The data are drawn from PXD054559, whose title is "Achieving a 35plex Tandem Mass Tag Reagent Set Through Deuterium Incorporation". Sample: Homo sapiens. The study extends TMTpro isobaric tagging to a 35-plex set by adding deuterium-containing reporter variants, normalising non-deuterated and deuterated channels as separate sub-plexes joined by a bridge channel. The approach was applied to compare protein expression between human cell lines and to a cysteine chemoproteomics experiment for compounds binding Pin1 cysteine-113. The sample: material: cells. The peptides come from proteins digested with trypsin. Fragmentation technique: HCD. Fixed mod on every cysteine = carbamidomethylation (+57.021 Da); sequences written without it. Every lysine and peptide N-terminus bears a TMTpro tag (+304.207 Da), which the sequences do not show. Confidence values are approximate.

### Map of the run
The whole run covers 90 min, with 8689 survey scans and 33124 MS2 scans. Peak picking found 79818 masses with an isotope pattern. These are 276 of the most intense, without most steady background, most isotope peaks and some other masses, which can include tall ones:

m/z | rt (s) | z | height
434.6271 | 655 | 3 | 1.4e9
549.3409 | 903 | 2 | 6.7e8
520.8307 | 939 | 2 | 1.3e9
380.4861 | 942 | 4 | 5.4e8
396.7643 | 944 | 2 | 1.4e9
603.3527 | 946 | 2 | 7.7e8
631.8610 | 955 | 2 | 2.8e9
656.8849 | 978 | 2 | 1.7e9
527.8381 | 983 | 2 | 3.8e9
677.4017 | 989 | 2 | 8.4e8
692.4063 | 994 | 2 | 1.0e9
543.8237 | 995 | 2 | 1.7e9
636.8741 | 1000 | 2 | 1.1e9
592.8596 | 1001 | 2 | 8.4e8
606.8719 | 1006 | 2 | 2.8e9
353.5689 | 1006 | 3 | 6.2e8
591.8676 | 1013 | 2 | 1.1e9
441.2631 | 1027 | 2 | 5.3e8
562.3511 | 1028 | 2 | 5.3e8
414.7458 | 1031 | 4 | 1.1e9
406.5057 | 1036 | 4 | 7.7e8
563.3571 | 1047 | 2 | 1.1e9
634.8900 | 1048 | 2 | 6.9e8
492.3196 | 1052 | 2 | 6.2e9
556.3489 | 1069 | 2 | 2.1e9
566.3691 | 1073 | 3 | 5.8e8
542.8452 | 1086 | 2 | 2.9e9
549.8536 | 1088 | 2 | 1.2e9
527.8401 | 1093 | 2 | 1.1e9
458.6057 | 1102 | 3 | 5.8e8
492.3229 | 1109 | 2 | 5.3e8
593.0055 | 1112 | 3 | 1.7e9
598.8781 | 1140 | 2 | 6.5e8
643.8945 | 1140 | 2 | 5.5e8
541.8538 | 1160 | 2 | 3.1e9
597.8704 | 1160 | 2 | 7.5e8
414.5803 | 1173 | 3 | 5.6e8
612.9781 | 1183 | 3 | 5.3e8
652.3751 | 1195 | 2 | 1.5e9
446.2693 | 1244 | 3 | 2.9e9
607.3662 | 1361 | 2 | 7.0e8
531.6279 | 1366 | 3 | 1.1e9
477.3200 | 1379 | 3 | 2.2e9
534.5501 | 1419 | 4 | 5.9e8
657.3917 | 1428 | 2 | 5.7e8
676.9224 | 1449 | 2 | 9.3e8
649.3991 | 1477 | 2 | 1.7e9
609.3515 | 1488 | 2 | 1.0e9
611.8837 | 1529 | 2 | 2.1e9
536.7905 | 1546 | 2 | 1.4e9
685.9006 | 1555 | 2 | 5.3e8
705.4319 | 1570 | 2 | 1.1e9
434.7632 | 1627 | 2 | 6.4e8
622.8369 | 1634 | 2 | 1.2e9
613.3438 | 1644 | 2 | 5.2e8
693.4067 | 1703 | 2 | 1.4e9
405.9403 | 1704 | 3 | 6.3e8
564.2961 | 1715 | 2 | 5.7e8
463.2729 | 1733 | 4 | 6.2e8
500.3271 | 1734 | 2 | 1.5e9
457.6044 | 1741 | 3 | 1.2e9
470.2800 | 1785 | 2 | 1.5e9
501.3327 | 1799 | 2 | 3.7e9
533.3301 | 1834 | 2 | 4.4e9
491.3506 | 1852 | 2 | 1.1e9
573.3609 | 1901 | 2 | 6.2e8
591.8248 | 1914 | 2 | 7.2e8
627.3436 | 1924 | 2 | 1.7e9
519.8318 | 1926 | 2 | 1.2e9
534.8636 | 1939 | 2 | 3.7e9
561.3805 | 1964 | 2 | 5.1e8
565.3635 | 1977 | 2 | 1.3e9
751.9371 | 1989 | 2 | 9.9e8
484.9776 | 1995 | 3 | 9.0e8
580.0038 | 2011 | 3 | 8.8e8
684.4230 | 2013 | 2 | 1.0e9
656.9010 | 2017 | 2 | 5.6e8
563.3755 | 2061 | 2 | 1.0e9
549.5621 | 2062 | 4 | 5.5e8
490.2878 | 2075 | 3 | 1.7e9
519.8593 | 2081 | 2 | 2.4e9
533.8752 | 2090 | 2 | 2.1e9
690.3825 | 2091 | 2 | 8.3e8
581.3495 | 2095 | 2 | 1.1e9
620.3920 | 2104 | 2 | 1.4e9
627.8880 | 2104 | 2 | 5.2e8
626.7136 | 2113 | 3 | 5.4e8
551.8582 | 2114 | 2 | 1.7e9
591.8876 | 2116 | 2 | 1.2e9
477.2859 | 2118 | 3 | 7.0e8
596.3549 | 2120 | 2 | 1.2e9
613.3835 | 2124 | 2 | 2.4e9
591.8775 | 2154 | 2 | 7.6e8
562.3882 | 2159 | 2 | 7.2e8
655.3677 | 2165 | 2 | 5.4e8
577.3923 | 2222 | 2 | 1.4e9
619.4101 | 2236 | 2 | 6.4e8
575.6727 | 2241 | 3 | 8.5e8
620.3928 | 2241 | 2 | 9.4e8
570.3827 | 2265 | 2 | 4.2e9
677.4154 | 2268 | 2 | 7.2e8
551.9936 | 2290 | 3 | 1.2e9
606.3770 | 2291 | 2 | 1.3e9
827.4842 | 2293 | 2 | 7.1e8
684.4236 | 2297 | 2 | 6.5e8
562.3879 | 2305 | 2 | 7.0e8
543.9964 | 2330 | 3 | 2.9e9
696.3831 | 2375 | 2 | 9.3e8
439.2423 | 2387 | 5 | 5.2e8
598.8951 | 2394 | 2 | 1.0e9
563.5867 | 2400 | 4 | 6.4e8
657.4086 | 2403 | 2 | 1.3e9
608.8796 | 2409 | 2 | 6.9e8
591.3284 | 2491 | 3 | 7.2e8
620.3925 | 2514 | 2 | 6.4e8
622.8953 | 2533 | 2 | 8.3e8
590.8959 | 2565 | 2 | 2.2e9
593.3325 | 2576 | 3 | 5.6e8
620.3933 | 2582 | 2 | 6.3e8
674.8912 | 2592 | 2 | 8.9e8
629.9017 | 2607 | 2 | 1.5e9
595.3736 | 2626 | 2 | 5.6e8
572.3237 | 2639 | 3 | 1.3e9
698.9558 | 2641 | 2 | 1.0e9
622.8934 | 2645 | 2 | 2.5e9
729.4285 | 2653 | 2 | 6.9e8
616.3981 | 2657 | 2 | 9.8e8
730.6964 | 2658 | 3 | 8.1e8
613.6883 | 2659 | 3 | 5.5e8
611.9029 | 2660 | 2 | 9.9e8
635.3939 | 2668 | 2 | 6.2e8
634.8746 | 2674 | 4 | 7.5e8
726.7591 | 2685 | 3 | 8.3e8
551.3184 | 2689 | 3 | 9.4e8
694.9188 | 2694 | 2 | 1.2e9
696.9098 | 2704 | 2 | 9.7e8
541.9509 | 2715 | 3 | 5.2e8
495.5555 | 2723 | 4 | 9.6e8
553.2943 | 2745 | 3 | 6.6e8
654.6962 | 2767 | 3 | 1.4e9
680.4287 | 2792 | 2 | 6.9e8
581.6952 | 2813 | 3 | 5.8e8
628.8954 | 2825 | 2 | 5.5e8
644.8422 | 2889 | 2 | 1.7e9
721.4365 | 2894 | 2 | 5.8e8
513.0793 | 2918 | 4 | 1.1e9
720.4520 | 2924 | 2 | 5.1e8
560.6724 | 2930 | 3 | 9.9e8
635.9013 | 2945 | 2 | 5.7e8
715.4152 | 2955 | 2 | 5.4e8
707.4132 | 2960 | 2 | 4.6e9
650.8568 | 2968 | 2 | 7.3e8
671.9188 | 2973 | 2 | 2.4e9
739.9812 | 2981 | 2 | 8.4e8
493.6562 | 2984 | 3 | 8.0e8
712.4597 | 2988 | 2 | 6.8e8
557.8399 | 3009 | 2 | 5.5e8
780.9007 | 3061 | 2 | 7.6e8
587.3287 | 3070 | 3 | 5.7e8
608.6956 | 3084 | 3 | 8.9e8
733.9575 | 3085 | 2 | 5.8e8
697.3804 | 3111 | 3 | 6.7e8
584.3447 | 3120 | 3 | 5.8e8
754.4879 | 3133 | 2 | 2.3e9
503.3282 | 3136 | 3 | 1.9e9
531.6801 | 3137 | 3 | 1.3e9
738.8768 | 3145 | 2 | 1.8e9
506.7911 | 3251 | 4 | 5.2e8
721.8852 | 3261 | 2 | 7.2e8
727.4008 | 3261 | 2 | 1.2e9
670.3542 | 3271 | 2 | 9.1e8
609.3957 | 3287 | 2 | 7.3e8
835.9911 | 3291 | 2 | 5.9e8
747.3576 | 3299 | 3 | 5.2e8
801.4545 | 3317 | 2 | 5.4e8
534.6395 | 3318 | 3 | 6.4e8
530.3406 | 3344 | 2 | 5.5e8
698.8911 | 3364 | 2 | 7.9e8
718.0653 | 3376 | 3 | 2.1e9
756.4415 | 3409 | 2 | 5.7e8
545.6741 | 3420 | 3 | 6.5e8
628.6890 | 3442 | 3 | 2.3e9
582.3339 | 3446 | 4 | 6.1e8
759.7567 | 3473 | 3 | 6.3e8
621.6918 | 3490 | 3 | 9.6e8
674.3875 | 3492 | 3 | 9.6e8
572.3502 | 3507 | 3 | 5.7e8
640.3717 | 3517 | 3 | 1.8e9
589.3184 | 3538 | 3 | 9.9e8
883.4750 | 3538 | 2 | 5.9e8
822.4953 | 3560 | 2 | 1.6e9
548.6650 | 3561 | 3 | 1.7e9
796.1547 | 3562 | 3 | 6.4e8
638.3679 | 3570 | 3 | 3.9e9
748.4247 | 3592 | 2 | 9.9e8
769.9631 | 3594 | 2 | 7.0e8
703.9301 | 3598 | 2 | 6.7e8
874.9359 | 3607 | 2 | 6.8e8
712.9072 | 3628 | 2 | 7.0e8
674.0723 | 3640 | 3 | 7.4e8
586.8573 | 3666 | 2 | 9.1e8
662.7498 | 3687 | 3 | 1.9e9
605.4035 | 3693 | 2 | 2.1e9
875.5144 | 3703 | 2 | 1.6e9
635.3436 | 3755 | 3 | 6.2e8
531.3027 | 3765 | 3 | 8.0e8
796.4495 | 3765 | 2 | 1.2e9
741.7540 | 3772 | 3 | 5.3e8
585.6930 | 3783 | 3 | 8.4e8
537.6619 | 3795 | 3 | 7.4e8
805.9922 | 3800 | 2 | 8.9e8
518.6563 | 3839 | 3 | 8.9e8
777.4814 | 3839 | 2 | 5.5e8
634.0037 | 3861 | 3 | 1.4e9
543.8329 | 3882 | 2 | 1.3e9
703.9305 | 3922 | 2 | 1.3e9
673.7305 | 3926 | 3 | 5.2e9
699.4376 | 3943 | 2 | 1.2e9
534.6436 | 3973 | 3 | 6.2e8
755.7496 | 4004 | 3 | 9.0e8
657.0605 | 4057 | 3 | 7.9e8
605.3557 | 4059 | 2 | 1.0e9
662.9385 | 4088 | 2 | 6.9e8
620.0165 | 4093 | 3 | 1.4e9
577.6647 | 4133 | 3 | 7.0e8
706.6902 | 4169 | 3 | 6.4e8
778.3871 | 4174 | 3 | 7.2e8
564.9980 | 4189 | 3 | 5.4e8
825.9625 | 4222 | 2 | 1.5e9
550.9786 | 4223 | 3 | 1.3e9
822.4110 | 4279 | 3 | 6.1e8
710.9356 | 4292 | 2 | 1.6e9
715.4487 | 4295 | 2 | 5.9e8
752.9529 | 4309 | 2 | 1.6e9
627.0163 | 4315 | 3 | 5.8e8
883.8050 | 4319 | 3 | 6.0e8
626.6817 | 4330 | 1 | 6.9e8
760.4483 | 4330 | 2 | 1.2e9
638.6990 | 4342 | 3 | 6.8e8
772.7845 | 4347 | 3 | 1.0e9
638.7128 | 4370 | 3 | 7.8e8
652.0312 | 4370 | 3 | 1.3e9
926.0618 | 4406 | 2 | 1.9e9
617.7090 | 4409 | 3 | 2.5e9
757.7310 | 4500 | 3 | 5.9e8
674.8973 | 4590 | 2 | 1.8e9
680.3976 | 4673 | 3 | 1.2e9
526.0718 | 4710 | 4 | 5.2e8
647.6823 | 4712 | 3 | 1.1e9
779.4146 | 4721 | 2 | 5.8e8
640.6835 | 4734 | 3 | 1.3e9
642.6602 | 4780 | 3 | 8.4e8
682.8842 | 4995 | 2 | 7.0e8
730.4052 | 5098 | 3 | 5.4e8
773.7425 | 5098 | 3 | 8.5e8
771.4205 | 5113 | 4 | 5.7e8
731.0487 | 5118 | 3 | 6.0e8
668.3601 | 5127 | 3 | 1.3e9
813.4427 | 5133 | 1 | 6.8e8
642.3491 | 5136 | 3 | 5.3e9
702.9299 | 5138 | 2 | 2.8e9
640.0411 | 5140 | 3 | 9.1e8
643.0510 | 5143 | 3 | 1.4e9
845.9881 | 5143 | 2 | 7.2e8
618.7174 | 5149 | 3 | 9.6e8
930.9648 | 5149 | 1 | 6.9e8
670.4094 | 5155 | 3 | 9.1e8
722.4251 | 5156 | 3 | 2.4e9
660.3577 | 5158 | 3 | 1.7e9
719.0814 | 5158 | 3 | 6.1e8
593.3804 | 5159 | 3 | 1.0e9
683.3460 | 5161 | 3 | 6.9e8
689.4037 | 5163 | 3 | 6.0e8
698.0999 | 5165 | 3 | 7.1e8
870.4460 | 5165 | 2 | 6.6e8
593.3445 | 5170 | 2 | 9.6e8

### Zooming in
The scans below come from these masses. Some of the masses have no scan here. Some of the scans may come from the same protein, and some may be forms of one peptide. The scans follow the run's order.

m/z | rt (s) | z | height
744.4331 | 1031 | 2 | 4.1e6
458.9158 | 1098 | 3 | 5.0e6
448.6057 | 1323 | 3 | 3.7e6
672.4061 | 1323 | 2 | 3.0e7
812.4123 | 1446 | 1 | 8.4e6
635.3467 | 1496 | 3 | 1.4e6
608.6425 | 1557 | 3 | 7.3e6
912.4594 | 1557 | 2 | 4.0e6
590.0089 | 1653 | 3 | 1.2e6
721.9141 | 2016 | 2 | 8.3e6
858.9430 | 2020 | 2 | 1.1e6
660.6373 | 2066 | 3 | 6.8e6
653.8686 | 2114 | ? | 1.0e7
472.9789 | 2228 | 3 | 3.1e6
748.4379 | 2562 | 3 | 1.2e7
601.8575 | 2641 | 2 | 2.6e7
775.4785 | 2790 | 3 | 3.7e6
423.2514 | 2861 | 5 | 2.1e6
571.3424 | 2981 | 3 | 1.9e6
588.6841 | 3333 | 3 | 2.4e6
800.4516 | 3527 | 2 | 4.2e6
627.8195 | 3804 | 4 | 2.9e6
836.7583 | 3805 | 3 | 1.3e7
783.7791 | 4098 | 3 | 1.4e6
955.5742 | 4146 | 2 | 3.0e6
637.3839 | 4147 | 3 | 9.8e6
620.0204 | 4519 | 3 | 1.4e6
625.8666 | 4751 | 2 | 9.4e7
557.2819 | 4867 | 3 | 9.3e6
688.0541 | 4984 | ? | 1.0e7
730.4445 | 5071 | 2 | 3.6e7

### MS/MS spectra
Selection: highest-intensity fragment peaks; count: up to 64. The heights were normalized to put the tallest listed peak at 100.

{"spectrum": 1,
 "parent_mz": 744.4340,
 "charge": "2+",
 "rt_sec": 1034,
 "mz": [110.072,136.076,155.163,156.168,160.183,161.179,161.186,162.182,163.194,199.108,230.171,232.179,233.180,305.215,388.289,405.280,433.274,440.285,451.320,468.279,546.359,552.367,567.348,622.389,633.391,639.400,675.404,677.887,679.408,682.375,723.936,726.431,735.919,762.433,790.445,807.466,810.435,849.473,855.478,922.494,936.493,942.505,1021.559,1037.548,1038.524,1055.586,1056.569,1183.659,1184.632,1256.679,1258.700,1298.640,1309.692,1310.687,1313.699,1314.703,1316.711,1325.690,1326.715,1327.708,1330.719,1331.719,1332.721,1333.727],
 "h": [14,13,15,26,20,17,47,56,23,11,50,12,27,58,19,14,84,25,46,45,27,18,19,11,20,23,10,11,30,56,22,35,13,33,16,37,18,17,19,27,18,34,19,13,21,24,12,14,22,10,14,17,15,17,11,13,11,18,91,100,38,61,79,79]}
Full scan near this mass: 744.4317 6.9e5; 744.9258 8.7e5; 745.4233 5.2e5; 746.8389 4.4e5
Top candidate: QLSESSTK
ID confidence: 0.99
Explained peaks:
b1	433.27
cleaved tag	305.22
y1	451.32
y4	726.43
y6	942.51
b4	762.43
b2	546.36
y7	1055.59
y3	639.40
b3	633.39
y5	855.48
y2	552.37
b6	936.49
b5	849.47
a1	405.28
precursor-NH3++	735.92
b7	1037.55

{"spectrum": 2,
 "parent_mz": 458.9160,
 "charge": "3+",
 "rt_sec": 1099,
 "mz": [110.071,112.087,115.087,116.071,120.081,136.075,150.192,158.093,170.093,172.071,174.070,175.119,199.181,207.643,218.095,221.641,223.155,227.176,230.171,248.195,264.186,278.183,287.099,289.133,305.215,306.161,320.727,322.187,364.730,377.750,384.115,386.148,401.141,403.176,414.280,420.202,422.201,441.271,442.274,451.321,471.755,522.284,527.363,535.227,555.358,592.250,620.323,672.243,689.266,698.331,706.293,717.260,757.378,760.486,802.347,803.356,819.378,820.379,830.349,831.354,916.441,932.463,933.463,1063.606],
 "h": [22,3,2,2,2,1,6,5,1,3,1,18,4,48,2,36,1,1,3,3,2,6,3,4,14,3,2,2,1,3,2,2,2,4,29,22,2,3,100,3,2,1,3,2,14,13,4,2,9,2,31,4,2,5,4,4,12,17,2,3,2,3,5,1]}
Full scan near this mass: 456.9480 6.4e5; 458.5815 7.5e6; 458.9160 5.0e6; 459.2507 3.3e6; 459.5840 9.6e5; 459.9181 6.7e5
Top candidate: HLLNGDNMR via the M+1 peak
ID confidence: 0.99
Explained peaks:
b1	442.27
b1++	221.64
y6	706.29
a1	414.28
y3	420.20
immonium H	110.07
y1	175.12
y7 iso1	820.38
cleaved tag	305.22
b2	555.36
y5	592.25
y7	819.38
y6-NH3	689.27
b2++	278.18
y8 iso1	933.46
y1-NH3	158.09
y3-NH3	403.18
int. LL-CO	199.18
y7-NH3 iso1	803.36
y2-NH3	289.13
y7-NH3	802.35
y2	306.16
immonium R-NH3	112.09
int. NGD	287.10
a2	527.36
int. NG	172.07
y8	932.46
int. NGDN	401.14
y4	535.23
int. LL	227.18

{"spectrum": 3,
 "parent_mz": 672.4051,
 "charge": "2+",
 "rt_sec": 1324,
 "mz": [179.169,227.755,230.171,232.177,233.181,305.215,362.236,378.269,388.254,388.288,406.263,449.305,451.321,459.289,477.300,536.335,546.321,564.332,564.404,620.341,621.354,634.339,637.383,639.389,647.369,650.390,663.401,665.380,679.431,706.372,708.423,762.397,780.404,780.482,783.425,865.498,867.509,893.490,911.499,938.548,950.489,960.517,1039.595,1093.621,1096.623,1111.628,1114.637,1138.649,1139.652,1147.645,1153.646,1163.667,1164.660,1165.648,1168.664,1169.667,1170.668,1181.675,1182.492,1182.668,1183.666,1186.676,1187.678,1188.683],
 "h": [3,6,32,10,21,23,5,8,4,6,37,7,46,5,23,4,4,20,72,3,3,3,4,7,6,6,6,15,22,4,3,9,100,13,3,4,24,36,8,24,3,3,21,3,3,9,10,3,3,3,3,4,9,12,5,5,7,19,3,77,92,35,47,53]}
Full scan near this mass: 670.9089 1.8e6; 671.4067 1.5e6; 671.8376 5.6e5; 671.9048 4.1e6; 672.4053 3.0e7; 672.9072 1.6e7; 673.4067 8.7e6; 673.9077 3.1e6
Top candidate: TASTDLK
ID confidence: 0.99
Explained peaks:
b5	780.40
y2	564.40
y1	451.32
b1	406.26
b6	893.49
y6	938.55
y5	867.51
cleaved tag	305.22
b2	477.30
y3	679.43
b3	564.33
b4	665.38
y4	780.48
b5-H2O	762.40
a1	378.27
a2	449.31
precursor-H2O++	663.40
b4-H2O	647.37
b2-H2O	459.29
b3-H2O	546.32
a6	865.50
a3	536.34
a4	637.38

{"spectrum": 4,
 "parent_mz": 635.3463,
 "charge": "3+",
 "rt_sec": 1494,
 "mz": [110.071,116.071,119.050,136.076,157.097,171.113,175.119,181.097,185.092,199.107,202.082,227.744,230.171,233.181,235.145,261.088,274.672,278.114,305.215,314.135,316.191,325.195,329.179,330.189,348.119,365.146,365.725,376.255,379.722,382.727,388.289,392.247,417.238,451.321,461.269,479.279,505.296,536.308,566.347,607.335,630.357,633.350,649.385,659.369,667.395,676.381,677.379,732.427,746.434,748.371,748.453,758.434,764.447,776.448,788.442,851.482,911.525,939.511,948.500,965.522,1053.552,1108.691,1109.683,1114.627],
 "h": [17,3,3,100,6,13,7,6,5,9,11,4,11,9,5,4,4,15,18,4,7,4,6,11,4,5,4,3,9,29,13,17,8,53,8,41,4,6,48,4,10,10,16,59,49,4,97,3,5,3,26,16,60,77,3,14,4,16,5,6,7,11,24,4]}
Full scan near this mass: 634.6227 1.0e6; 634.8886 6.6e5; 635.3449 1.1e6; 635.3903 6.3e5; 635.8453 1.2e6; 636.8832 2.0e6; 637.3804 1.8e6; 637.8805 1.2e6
Top candidate: SSPTVYNSPTDK
ID confidence: 0.99
Explained peaks:
immonium Y	136.08
b4	677.38
b5	776.45
y4	764.45
b4-H2O	659.37
y1	451.32
y3	667.40
y2	566.35
b2	479.28
y4++	382.73
a5	748.45
cleaved tag	305.22
b1	392.25
b6	939.51
y3-H2O	649.39
b5-H2O	758.43
int. YN	278.11
y5	851.48
int. PT-CO	171.11
int. NS	202.08
int. PT	199.11
b2-H2O	461.27
y5-H2O++	417.24
b7	1053.55
int. SP-CO	157.10
int. PT-H2O	181.10
y6	965.52
int. SP	185.09
int. YNS	365.15
y4-H2O	746.43
y6-NH3	948.50
int. PTD	314.14
y2-H2O++	274.67
y3-H2O++	325.20

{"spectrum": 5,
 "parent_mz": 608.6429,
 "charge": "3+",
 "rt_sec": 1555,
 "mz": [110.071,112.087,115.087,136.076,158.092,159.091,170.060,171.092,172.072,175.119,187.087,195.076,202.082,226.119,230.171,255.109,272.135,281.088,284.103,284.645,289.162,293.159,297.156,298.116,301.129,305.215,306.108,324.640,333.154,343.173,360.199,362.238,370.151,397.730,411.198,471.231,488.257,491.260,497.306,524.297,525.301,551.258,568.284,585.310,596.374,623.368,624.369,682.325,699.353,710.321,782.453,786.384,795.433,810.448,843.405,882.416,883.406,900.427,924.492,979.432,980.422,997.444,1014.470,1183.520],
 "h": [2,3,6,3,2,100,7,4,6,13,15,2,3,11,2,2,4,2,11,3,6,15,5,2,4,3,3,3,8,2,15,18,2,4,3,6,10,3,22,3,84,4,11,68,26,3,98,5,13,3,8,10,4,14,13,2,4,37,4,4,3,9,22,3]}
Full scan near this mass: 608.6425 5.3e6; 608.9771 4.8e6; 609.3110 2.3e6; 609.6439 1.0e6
Top candidate: GYVWNGGSNPQANR
ID confidence: 0.99
Explained peaks:
immonium W	159.09
b3	624.37
b2	525.30
y5	585.31
y9	900.43
a3	596.37
a2	497.31
y10	1014.47
b1	362.24
y3	360.20
y5++	293.16
b4	810.45
y8	843.41
y1	175.12
y6	699.35
y5-NH3	568.28
int. PQ	226.12
y7	786.38
y4	488.26
y10-NH3	997.44
a4	782.45
y2	289.16
y4-NH3	471.23
int. NG	172.07
int. PQA	297.16
y6-NH3	682.33
y9-NH3	883.41
y2-NH3	272.14
b5	924.49
int. WN	301.13
immonium Y	136.08
y5-NH3++	284.65
int. SN	202.08
int. NPQA	411.20
cleaved tag	305.22
y11-NH3	1183.52
immonium R-NH3	112.09
y1-NH3	158.09
y3-NH3	343.17
y9-H2O	882.42

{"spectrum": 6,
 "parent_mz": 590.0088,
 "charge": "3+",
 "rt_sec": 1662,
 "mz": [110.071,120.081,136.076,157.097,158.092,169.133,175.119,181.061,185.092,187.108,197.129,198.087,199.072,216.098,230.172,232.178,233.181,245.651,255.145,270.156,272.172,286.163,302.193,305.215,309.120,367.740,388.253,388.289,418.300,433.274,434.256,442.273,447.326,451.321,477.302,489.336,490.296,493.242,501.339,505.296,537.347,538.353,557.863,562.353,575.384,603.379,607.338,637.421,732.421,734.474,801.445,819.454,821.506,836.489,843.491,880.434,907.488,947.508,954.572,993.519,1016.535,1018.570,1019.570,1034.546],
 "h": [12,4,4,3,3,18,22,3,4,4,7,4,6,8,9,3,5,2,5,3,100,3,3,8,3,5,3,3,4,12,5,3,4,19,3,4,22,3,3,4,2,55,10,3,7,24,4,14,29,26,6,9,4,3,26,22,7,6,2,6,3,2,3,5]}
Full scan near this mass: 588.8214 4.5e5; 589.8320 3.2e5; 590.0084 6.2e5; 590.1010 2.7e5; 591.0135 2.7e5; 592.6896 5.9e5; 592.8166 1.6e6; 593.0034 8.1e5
Top candidate: QGLESQSPVSK
ID confidence: 0.99
Explained peaks:
y2	538.35
b4	732.42
y4	734.47
b3	603.38
b2	490.30
y1	451.32
int. PV-CO	169.13
y3	637.42
b1	433.27
b5	819.45
int. SQ	216.10
cleaved tag	305.22
int. PV	197.13
a3	575.38
b6	947.51
b5-H2O	801.45
b7	1034.55
y4++	367.74
int. SQ-H2O	198.09
int. VS	187.11
y5	821.51
int. SP	185.09
int. SP-CO	157.10
b7-H2O	1016.54
y7-NH3	1019.57

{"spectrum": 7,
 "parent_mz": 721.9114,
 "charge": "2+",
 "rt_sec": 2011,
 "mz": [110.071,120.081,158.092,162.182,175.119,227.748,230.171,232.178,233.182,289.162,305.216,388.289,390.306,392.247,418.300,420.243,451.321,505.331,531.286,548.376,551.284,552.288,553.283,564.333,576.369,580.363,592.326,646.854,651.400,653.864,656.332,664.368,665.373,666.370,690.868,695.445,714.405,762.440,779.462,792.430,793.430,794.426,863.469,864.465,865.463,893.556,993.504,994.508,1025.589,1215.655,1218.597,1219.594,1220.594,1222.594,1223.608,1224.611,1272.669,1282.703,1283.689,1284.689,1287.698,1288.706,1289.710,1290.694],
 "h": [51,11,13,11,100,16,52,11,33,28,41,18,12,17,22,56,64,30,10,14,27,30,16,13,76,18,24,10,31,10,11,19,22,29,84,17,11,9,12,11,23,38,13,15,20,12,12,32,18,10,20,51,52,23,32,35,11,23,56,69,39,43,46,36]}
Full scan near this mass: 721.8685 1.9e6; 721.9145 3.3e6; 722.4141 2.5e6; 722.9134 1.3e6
Top candidate: DMLQAEK
ID confidence: 0.99
Explained peaks:
y1	451.32
b1	420.24
cleaved tag	305.22
y3	651.40
b2	551.28
b3	664.37
y2	580.36
a1	392.25
b5 iso1	864.47
b5	863.47
y4	779.46
b4	792.43
y4-NH3	762.44

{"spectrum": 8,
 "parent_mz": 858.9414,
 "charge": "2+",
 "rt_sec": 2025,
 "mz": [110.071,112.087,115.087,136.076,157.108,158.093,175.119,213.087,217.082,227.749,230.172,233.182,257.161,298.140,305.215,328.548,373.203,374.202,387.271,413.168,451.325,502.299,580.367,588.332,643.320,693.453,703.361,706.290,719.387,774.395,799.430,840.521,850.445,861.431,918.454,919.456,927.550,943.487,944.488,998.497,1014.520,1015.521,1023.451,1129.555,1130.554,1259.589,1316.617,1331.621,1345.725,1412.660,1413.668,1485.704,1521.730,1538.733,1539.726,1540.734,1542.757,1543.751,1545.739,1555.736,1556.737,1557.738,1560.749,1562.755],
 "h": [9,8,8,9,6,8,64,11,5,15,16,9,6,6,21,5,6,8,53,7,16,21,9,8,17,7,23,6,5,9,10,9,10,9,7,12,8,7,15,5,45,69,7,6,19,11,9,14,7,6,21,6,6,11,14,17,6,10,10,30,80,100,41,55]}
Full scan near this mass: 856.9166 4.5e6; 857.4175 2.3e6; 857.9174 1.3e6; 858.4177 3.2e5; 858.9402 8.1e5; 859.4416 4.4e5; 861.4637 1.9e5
Top candidate: PGEDASGPAEDLVR
ID confidence: 0.99
Explained peaks:
y1	175.12
y3	387.27
y10	1014.52
b4	703.36
y4	502.30
cleaved tag	305.22
y7	799.43
b13 iso1	1543.75
b5	774.40
b6	861.43
b3	588.33
immonium R-NH3	112.09
y1-NH3	158.09
b7	918.45
y9	943.49
int. PAED	413.17
b13	1542.76
y1-H2O	157.11
y11	1129.56
int. PAE	298.14
y2-NH3	257.16

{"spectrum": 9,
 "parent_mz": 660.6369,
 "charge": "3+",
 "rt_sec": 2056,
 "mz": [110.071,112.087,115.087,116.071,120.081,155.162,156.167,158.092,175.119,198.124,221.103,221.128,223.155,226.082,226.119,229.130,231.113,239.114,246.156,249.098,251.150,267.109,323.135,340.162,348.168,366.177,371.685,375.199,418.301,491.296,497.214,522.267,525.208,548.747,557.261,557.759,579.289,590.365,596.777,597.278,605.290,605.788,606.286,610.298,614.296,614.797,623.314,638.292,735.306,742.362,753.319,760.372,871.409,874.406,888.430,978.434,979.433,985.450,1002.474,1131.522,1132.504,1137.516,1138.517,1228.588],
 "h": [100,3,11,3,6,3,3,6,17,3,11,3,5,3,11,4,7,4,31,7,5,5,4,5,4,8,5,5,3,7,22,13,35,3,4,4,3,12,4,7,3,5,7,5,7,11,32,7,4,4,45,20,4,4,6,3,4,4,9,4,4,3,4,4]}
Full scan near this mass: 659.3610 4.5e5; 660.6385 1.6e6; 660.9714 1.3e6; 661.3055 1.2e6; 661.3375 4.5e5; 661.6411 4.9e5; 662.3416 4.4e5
Top candidate: none found

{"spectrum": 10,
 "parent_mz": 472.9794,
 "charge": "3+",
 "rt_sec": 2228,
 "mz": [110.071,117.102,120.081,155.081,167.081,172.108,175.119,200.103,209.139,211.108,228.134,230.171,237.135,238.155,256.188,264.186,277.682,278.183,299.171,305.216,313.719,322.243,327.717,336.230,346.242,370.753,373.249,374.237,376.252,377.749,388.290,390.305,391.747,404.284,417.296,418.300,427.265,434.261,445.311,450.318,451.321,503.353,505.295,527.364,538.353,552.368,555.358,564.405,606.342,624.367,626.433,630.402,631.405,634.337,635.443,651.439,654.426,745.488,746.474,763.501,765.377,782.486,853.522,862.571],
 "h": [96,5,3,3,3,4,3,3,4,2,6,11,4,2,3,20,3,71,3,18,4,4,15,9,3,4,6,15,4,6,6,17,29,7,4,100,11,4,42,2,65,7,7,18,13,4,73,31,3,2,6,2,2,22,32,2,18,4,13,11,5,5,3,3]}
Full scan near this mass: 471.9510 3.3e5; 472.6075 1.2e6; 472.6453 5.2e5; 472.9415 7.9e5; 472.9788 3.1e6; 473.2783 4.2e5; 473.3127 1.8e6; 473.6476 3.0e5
Top candidate: LHVQALK
ID confidence: 0.99
Explained peaks:
b1	418.30
immonium H	110.07
b2	555.36
b2++	278.18
y1	451.32
y3	635.44
y2	564.41
b4++	391.75
a2	527.36
b3	654.43
cleaved tag	305.22
a1	390.31
b3++	327.72
y4-NH3	746.47
y4	763.50
b5++	427.27
int. VQ	228.13
a3	626.43
b4	782.49
int. HV-CO	209.14
int. HV	237.14
int. QA-CO	172.11
y4-H2O	745.49
b5	853.52
int. VQA	299.17
int. QA	200.10
y5	862.57

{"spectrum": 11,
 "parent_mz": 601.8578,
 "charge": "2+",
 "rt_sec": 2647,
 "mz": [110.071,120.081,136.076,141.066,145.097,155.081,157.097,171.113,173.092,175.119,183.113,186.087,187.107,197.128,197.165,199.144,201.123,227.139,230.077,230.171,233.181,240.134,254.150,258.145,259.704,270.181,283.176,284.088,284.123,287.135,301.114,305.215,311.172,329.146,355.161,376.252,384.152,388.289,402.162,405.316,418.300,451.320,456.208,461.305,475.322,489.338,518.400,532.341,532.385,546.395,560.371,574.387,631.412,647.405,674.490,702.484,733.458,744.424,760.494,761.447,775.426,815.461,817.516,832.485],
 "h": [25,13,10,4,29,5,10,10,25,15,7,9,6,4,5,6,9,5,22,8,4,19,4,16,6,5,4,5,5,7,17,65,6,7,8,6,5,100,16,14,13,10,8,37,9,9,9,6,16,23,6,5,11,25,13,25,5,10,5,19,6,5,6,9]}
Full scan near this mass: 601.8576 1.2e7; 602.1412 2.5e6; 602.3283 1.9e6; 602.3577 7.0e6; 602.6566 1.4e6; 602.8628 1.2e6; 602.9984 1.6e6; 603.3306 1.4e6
Top candidate: none found

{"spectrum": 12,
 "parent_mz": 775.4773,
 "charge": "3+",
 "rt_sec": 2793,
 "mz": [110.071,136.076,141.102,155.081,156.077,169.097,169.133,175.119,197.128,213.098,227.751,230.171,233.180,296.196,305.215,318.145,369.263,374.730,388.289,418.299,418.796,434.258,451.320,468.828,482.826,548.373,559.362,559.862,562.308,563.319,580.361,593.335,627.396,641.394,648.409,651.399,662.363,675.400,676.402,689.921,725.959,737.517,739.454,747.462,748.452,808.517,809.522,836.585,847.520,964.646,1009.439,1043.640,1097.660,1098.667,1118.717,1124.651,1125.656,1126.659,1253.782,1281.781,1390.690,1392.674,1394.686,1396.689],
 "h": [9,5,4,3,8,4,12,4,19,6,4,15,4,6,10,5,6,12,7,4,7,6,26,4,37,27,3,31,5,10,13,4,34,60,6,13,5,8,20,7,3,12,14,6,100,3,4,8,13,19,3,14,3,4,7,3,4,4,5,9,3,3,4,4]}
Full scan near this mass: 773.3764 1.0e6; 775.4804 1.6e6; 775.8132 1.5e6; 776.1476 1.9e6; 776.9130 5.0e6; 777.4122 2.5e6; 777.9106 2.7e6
Top candidate: KVQPGYPVVPAEK
ID confidence: 0.99
Explained peaks:
y4	748.45
b6++	641.39
b3++	482.83
b5++	559.86
y1	451.32
b3	964.65
int. PV	197.13
b8++	739.45
y7	1043.64
y3	651.40
y5	847.52
y2	580.36
b1	737.52
int. PV-CO	169.13
y4++	374.73
cleaved tag	305.22
b6	1281.78
b2	836.59
b2++	418.80
b7++	689.92
b5	1118.72
b1++	369.26
int. PVV	296.20
a6	1253.78
immonium Y	136.08
int. PGY	318.15
int. PA	169.10
int. PA-CO	141.10
int. PG	155.08

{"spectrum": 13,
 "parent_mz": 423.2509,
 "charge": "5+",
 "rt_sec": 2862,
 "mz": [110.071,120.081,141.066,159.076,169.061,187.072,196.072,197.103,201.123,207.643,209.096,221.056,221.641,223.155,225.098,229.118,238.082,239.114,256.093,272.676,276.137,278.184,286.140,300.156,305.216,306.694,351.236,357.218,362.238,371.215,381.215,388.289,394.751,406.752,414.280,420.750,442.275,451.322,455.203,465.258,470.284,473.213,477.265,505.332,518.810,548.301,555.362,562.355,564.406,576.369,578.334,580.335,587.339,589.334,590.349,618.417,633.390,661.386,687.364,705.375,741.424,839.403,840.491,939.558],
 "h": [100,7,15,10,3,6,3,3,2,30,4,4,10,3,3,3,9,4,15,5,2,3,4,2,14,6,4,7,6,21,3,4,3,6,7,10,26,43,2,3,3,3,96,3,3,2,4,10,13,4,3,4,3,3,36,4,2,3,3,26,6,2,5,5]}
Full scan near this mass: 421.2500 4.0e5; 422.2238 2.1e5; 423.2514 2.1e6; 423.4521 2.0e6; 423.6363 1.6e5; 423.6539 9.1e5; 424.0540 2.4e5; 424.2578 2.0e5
Top candidate: HLGEVVHTFSHIK
ID confidence: 0.99
Explained peaks:
immonium H	110.07
y1	451.32
b1	442.28
b4++	371.22
cleaved tag	305.22
y2	564.41
b5++	420.75
int. GE-CO	159.08
b1++	221.64
immonium F	120.08
a1	414.28
b3++	306.69
b4	741.42
int. GE	187.07
b6	939.56
b5	840.49
int. GEV	286.14
b2	555.36
y3++	351.24
int. HT	239.11
b8-H2O++	580.34
int. SH-CO	197.10
b8++	589.33
int. GE-H2O	169.06
int. EV	229.12
b6++	470.28
int. HTFS	473.21
y4++	394.75
y6++	518.81
y7-H2O++	578.33
b2++	278.18
y7++	587.34
int. SH	225.10
int. LGE	300.16
int. EV-CO	201.12

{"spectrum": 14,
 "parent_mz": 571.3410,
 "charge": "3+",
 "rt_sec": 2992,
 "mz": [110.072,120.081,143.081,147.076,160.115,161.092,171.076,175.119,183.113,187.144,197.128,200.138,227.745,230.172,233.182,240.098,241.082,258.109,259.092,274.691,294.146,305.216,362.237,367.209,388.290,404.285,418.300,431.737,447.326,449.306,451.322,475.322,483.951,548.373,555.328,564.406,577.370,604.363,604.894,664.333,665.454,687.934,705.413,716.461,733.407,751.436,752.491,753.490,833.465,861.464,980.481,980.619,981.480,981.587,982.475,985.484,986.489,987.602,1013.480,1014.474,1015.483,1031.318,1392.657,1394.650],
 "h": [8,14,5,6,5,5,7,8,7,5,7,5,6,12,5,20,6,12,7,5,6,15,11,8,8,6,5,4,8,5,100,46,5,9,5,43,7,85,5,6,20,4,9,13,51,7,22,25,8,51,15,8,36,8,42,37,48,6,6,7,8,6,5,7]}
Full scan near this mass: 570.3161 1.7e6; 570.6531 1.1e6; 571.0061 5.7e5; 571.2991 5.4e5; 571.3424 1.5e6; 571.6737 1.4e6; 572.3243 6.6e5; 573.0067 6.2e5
Top candidate: GLEEQVSTLK
ID confidence: 0.99
Explained peaks:
y1	451.32
b3	604.36
b5	861.46
b4	733.41
b2	475.32
y2	564.41
y4	752.49
int. EQ-H2O	240.10
y3	665.45
cleaved tag	305.22
int. EQ	258.11
b1	362.24
a4	705.41
a2	447.33
int. EE	259.09
int. EE-H2O	241.08

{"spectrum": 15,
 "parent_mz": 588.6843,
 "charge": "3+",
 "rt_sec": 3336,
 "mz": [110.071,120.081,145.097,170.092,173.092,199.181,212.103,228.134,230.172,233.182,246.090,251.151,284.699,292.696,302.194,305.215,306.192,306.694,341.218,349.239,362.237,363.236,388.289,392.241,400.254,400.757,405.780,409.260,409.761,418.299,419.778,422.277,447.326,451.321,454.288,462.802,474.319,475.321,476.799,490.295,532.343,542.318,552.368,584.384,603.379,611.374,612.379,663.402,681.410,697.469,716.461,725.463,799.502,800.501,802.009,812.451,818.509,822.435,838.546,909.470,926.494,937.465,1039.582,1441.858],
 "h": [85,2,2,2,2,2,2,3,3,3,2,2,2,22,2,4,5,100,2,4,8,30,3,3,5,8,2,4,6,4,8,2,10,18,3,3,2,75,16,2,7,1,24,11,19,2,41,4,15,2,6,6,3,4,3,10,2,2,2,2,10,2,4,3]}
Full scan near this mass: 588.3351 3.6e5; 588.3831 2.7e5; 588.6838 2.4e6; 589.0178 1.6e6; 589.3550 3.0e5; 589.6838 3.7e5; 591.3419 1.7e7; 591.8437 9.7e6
Top candidate: GLHLLNMETK
ID confidence: 0.99
Explained peaks:
b3++	306.69
immonium H	110.07
b2	475.32
b3	612.38
b4++	363.24
y2	552.37
y1	451.32
b6++	476.80
y3	681.41
a3	584.38
a2	447.33
y5	926.49
y4	812.45
b1	362.24
b5++	419.78
b4	725.46
y3-H2O	663.40
y6	1039.58
cleaved tag	305.22
int. LN	228.13
y5-NH3	909.47
int. LH	251.15
a4	697.47
int. LLN	341.22
b5	838.55
int. NM	246.09
b7++	542.32

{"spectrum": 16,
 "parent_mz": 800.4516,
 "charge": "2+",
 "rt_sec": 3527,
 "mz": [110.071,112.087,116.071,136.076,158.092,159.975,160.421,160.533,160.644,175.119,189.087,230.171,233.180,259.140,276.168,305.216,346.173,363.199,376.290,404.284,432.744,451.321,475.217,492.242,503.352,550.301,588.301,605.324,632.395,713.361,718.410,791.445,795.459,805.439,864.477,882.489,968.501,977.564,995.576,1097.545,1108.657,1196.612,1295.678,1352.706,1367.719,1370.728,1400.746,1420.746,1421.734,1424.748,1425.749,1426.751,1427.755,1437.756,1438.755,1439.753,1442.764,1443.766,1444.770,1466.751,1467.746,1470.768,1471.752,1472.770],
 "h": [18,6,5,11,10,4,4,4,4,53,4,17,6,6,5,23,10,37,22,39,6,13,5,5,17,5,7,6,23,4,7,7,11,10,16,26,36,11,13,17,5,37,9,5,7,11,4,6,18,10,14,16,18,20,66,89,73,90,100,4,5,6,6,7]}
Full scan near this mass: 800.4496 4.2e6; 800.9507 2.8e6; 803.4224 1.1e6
Top candidate: VVEYSLLESTR
ID confidence: 0.99
Explained peaks:
y1	175.12
b1	404.28
y3	363.20
y10	1196.61
y8	968.50
b5	882.49
b3	632.40
cleaved tag	305.22
a1	376.29
y9	1097.55
b2	503.35
b5-H2O	864.48
b6	995.58
b4	795.46
b6-H2O	977.56
immonium Y	136.08
y7	805.44
y1-NH3	158.09
y3-NH3	346.17
y5-NH3	588.30
y6	718.41
precursor-H2O++	791.45
immonium R-NH3	112.09
y5	605.32
y2-NH3	259.14
y4-NH3	475.22
y2	276.17
b7	1108.66
y4	492.24

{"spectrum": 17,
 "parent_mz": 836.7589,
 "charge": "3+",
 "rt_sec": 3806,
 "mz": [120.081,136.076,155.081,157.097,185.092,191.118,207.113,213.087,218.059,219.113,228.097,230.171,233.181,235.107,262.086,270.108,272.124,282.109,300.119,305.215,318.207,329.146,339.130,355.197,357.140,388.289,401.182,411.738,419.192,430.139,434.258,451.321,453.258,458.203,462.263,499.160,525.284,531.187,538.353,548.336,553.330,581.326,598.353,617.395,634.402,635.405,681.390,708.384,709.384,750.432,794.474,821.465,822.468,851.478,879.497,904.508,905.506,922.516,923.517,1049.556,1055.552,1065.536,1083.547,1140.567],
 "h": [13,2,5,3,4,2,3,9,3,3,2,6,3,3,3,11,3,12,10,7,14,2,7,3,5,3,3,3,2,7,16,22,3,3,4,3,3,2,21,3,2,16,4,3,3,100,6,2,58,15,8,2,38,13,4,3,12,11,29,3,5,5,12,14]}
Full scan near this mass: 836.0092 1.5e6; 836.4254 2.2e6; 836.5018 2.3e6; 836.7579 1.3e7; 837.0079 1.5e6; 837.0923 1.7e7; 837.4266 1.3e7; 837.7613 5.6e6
Top candidate: EFQITCGPDSFATDPSK
ID confidence: 0.99
Explained peaks:
y3	635.41
b3	709.38
b4	822.47
b5	923.52
y1	451.32
y2	538.35
b1	434.26
b2	581.33
y4	750.43
y3++	318.21
b7	1140.57
immonium F	120.08
y5	851.48
int. PDS-H2O	282.11
b5-H2O	905.51
b6	1083.55
y6	922.52
int. GPD	270.11
int. PDS	300.12
int. PD	213.09
a4	794.47
cleaved tag	305.22
int. CGPD	430.14
a3	681.39
int. GP	155.08
a6	1055.55
int. GPDS	357.14
b6-H2O	1065.54
int. PS	185.09
int. CG	218.06
y3-H2O	617.40
int. TC	262.09
int. SF-CO	207.11
int. FA	219.11
int. SF	235.11
int. PS-CO	157.10
y6-H2O	904.51
a2	553.33
int. FA-CO	191.12

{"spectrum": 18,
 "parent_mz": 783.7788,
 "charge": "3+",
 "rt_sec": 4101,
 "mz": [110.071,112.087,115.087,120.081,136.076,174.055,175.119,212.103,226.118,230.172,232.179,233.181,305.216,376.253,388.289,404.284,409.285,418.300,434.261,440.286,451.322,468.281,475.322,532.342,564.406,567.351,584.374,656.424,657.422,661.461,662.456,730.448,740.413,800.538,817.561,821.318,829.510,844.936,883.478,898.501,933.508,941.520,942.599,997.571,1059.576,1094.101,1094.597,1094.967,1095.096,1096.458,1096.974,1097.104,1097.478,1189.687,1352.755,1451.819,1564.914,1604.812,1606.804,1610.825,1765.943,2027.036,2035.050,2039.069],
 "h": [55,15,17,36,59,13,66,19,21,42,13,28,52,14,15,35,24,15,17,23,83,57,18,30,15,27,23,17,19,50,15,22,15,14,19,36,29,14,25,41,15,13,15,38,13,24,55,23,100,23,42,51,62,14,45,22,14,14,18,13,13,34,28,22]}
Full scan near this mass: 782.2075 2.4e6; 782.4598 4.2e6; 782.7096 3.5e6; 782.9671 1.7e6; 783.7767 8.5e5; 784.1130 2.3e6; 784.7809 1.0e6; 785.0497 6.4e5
Top candidate: YVW[Dioxidation]LVYEQDRPLK
ID confidence: 0.90
Explained peaks:
y1	451.32
immonium Y	136.08
b1	468.28
cleaved tag	305.22
y3	661.46
y8	1352.76
b4	898.50
b5	997.57
b2	567.35
y11-NH3++	883.48
y4++	409.29
a1	440.29
y9	1451.82
y4	817.56
immonium R-NH3	112.09
y2	564.41
y10	1564.91
b10++	844.94
y7	1189.69
y4-NH3	800.54
y12++	941.52
y11-NH3	1765.94

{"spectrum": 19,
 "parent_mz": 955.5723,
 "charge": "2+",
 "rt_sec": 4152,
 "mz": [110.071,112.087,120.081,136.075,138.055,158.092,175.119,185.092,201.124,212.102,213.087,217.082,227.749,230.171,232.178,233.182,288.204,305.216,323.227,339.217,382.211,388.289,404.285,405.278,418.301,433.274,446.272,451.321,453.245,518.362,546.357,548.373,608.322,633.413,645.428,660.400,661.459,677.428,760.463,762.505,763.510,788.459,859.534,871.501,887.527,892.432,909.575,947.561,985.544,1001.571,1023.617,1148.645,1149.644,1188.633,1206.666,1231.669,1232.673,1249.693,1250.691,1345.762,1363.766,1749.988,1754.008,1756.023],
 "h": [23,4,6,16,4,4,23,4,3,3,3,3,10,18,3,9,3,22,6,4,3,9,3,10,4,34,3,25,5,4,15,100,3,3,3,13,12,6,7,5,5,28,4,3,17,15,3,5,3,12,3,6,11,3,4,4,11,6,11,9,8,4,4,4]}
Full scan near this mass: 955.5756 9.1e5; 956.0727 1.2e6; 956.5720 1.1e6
Top candidate: QLNQVNFTLPK
ID confidence: 0.99
Explained peaks:
y2	548.37
b1	433.27
b4	788.46
y1	451.32
cleaved tag	305.22
b5	887.53
b2	546.36
b3	660.40
b6	1001.57
y3	661.46
a1	405.28
a4	760.46
immonium F	120.08
b7	1148.65
b8	1249.69
y4	762.51
a2	518.36
a5	859.53
b8-H2O	1231.67
y6	1023.62
y5	909.58

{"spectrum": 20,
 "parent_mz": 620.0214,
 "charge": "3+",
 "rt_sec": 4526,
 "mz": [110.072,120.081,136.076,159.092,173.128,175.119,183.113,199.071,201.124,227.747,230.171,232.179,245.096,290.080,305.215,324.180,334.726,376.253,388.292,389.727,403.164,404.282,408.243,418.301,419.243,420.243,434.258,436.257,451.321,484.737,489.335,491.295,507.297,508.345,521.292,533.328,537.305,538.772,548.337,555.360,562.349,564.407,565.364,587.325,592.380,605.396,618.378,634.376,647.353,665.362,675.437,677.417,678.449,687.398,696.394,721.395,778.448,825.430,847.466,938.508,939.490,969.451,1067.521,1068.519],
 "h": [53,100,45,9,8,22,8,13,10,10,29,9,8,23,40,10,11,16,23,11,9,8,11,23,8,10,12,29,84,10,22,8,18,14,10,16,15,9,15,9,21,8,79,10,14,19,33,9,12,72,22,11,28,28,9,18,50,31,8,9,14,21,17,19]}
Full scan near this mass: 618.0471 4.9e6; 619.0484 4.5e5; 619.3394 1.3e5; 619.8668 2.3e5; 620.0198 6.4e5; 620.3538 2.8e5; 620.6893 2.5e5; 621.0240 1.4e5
Top candidate: MTQLCELINK
ID confidence: 0.99
Explained peaks:
y1	451.32
y2	565.36
b3	665.36
b4	778.45
cleaved tag	305.22
b1	436.26
y3	678.45
b6 iso1	1068.52
b6	1067.52
b2	537.31
y2-NH3	548.34
b3-H2O	647.35
int. LCE	403.16

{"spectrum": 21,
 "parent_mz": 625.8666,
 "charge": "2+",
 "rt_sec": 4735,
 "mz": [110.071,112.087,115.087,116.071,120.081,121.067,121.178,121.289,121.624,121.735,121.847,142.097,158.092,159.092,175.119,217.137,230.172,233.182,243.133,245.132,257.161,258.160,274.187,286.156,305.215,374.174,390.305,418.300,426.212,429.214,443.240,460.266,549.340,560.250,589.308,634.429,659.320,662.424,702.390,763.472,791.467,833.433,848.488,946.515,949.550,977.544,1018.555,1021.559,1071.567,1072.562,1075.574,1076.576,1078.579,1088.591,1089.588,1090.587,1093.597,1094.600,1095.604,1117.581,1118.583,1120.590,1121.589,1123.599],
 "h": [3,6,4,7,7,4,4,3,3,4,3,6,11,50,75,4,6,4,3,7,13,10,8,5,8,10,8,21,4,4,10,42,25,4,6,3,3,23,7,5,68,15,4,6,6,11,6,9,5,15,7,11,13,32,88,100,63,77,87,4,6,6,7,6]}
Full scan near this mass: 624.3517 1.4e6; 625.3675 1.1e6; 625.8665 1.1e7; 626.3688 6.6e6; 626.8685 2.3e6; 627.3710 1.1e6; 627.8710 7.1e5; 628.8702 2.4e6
Top candidate: LMLEWVR
ID confidence: 0.99
Explained peaks:
y1	175.12
b4	791.47
immonium W	159.09
y3	460.27
b2	549.34
b3	662.42
b1	418.30
y6	833.43
y2-NH3	257.16
b5	977.54
y1-NH3	158.09
y3-NH3	443.24
int. MLE	374.17
cleaved tag	305.22
y2	274.19
a1	390.31
y5	702.39
a5	949.55
y4	589.31
immonium R-NH3	112.09
a4	763.47
y4-H2O++	286.16
int. LEW	429.21
int. MLEW	560.25
a3	634.43

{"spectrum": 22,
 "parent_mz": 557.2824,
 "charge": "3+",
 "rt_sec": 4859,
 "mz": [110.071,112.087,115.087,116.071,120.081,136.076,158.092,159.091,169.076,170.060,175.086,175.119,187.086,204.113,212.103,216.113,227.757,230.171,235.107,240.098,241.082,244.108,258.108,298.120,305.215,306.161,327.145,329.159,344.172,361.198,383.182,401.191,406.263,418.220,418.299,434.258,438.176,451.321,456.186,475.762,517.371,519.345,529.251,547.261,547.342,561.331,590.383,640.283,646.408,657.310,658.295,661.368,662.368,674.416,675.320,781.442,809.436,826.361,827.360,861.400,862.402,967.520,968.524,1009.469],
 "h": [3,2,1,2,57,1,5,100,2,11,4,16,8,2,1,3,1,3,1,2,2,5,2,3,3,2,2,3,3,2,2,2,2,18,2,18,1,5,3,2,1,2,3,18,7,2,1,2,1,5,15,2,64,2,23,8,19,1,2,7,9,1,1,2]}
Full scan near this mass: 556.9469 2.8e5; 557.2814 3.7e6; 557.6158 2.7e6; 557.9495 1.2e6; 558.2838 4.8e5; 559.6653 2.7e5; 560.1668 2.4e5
Top candidate: ELDFWQEGWR
ID confidence: 0.99
Explained peaks:
immonium W	159.09
b3	662.37
immonium F	120.08
y5	675.32
b4	809.44
b1	434.26
y3	418.22
y4	547.26
y1	175.12
y5-NH3	658.30
a4	781.44
b2	547.34
y6	861.40
y1-NH3	158.09
int. GW	244.11
y5-H2O	657.31
y2-NH3	344.17
y4-H2O	529.25
y5-H2O++	329.16
cleaved tag	305.22
int. GW-CO	216.11
a1	406.26
y2	361.20
a2	519.35
immonium R-NH3	112.09
y3-NH3	401.19
int. QE	258.11
int. QE-H2O	240.10

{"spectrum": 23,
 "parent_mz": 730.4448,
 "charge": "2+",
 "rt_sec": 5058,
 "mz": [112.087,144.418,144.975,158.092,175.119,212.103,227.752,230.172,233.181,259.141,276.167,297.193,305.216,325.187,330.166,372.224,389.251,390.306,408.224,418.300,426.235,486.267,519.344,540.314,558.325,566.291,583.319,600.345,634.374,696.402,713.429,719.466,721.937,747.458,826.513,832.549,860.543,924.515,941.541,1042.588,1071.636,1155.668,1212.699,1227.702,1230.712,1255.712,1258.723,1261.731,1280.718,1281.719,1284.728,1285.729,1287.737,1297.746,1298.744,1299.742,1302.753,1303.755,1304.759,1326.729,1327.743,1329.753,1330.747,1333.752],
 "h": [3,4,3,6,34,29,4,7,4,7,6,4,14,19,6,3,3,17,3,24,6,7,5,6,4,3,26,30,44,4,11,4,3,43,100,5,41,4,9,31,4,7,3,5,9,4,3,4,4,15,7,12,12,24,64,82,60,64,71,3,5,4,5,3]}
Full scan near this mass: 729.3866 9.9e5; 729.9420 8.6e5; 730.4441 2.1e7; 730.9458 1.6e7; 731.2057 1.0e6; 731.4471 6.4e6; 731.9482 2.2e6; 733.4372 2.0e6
Top candidate: ITDLLPNITR
ID confidence: 0.99
Explained peaks:
y7	826.51
b3	634.37
b4	747.46
b5	860.54
y1	175.12
y9	1042.59
y5	600.35
int. PN	212.10
y5-NH3	583.32
b1	418.30
int. LPN	325.19
a1	390.31
cleaved tag	305.22
y6	713.43
y8	941.54
y4-NH3	486.27
y2-NH3	259.14
int. TDL	330.17
y2	276.17
y1-NH3	158.09
int. PNIT	426.24
a5	832.55
b2	519.34
b7	1071.64
a4	719.47
y8-NH3	924.52
y6-NH3	696.40
y3	389.25
y3-NH3	372.22
immonium R-NH3	112.09

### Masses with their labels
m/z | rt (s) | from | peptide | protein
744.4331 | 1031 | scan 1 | QLSESSTK | RAB11FIP1
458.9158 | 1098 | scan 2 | HLLNGDNMR via the M+1 peak | PITRM1
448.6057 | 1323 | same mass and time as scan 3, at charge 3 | TASTDLK | RAB11FIP1
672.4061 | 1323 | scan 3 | TASTDLK | RAB11FIP1
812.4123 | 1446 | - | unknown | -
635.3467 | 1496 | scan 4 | SSPTVYNSPTDK | TMEM209
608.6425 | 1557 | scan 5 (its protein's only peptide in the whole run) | GYVWNGGSNPQANR | RIOK1 (rests on one peptide)
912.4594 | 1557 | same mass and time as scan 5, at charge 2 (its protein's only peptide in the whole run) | GYVWNGGSNPQANR | RIOK1 (rests on one peptide)
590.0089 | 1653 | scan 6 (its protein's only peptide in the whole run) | QGLESQSPVSK | TMEM161B (rests on one peptide)
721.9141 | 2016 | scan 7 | DMLQAEK | CROCC (or a close relative)
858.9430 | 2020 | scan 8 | PGEDASGPAEDLVR | RAB11FIP1
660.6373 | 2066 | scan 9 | unknown | -
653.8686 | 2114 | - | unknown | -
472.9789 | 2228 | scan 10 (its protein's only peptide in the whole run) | LHVQALK | MNS1 (rests on one peptide)
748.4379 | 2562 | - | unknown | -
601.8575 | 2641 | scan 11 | unknown | -
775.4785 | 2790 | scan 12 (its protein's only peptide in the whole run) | KVQPGYPVVPAEK | AKAP1 (rests on one peptide)
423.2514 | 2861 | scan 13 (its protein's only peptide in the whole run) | HLGEVVHTFSHIK | MUTYH (rests on one peptide)
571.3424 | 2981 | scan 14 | GLEEQVSTLK | CROCC
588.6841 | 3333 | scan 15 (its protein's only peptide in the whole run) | GLHLLNMETK | KRIT1 (rests on one peptide)
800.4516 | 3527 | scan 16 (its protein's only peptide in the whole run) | VVEYSLLESTR | ETFBKMT (rests on one peptide)
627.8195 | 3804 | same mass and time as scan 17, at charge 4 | EFQITCGPDSFATDPSK | PITRM1
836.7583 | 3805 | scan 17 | EFQITCGPDSFATDPSK | PITRM1
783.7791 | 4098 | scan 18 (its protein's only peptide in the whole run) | YVW[Dioxidation]LVYEQDRPLK | PEBP1 (rests on one peptide)
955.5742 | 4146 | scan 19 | QLNQVNFTLPK | RAB11FIP1
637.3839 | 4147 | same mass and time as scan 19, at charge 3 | QLNQVNFTLPK | RAB11FIP1
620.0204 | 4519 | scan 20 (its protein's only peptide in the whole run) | MTQLCELINK | COPS3 (rests on one peptide)
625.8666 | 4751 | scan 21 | LMLEWVR | SAAL1
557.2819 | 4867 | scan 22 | ELDFWQEGWR | PITRM1
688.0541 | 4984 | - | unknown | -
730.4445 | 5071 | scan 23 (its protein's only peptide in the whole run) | ITDLLPNITR | RFT1 (rests on one peptide)

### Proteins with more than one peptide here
- Scans 1, 3, 8 and 19: 4 peptides of Rab11 family-interacting protein 1 (RAB11FIP1, Q6WKZ4). These scans cover residues 278-295, 380-387 and 472-485 of its 1283 residues.
- Scans 2, 17 and 22: 3 peptides of Presequence protease, mitochondrial (PITRM1, Q5JRX3). These scans cover residues 174-183, 308-324 and 771-779 of its 1037 residues.
- Scans 7 and 14: 2 peptides of Rootletin (CROCC, Q5TZA2). These scans cover residues 697-703 and 1985-1994 of its 2017 residues. 1 of the peptides could also come from a close relative.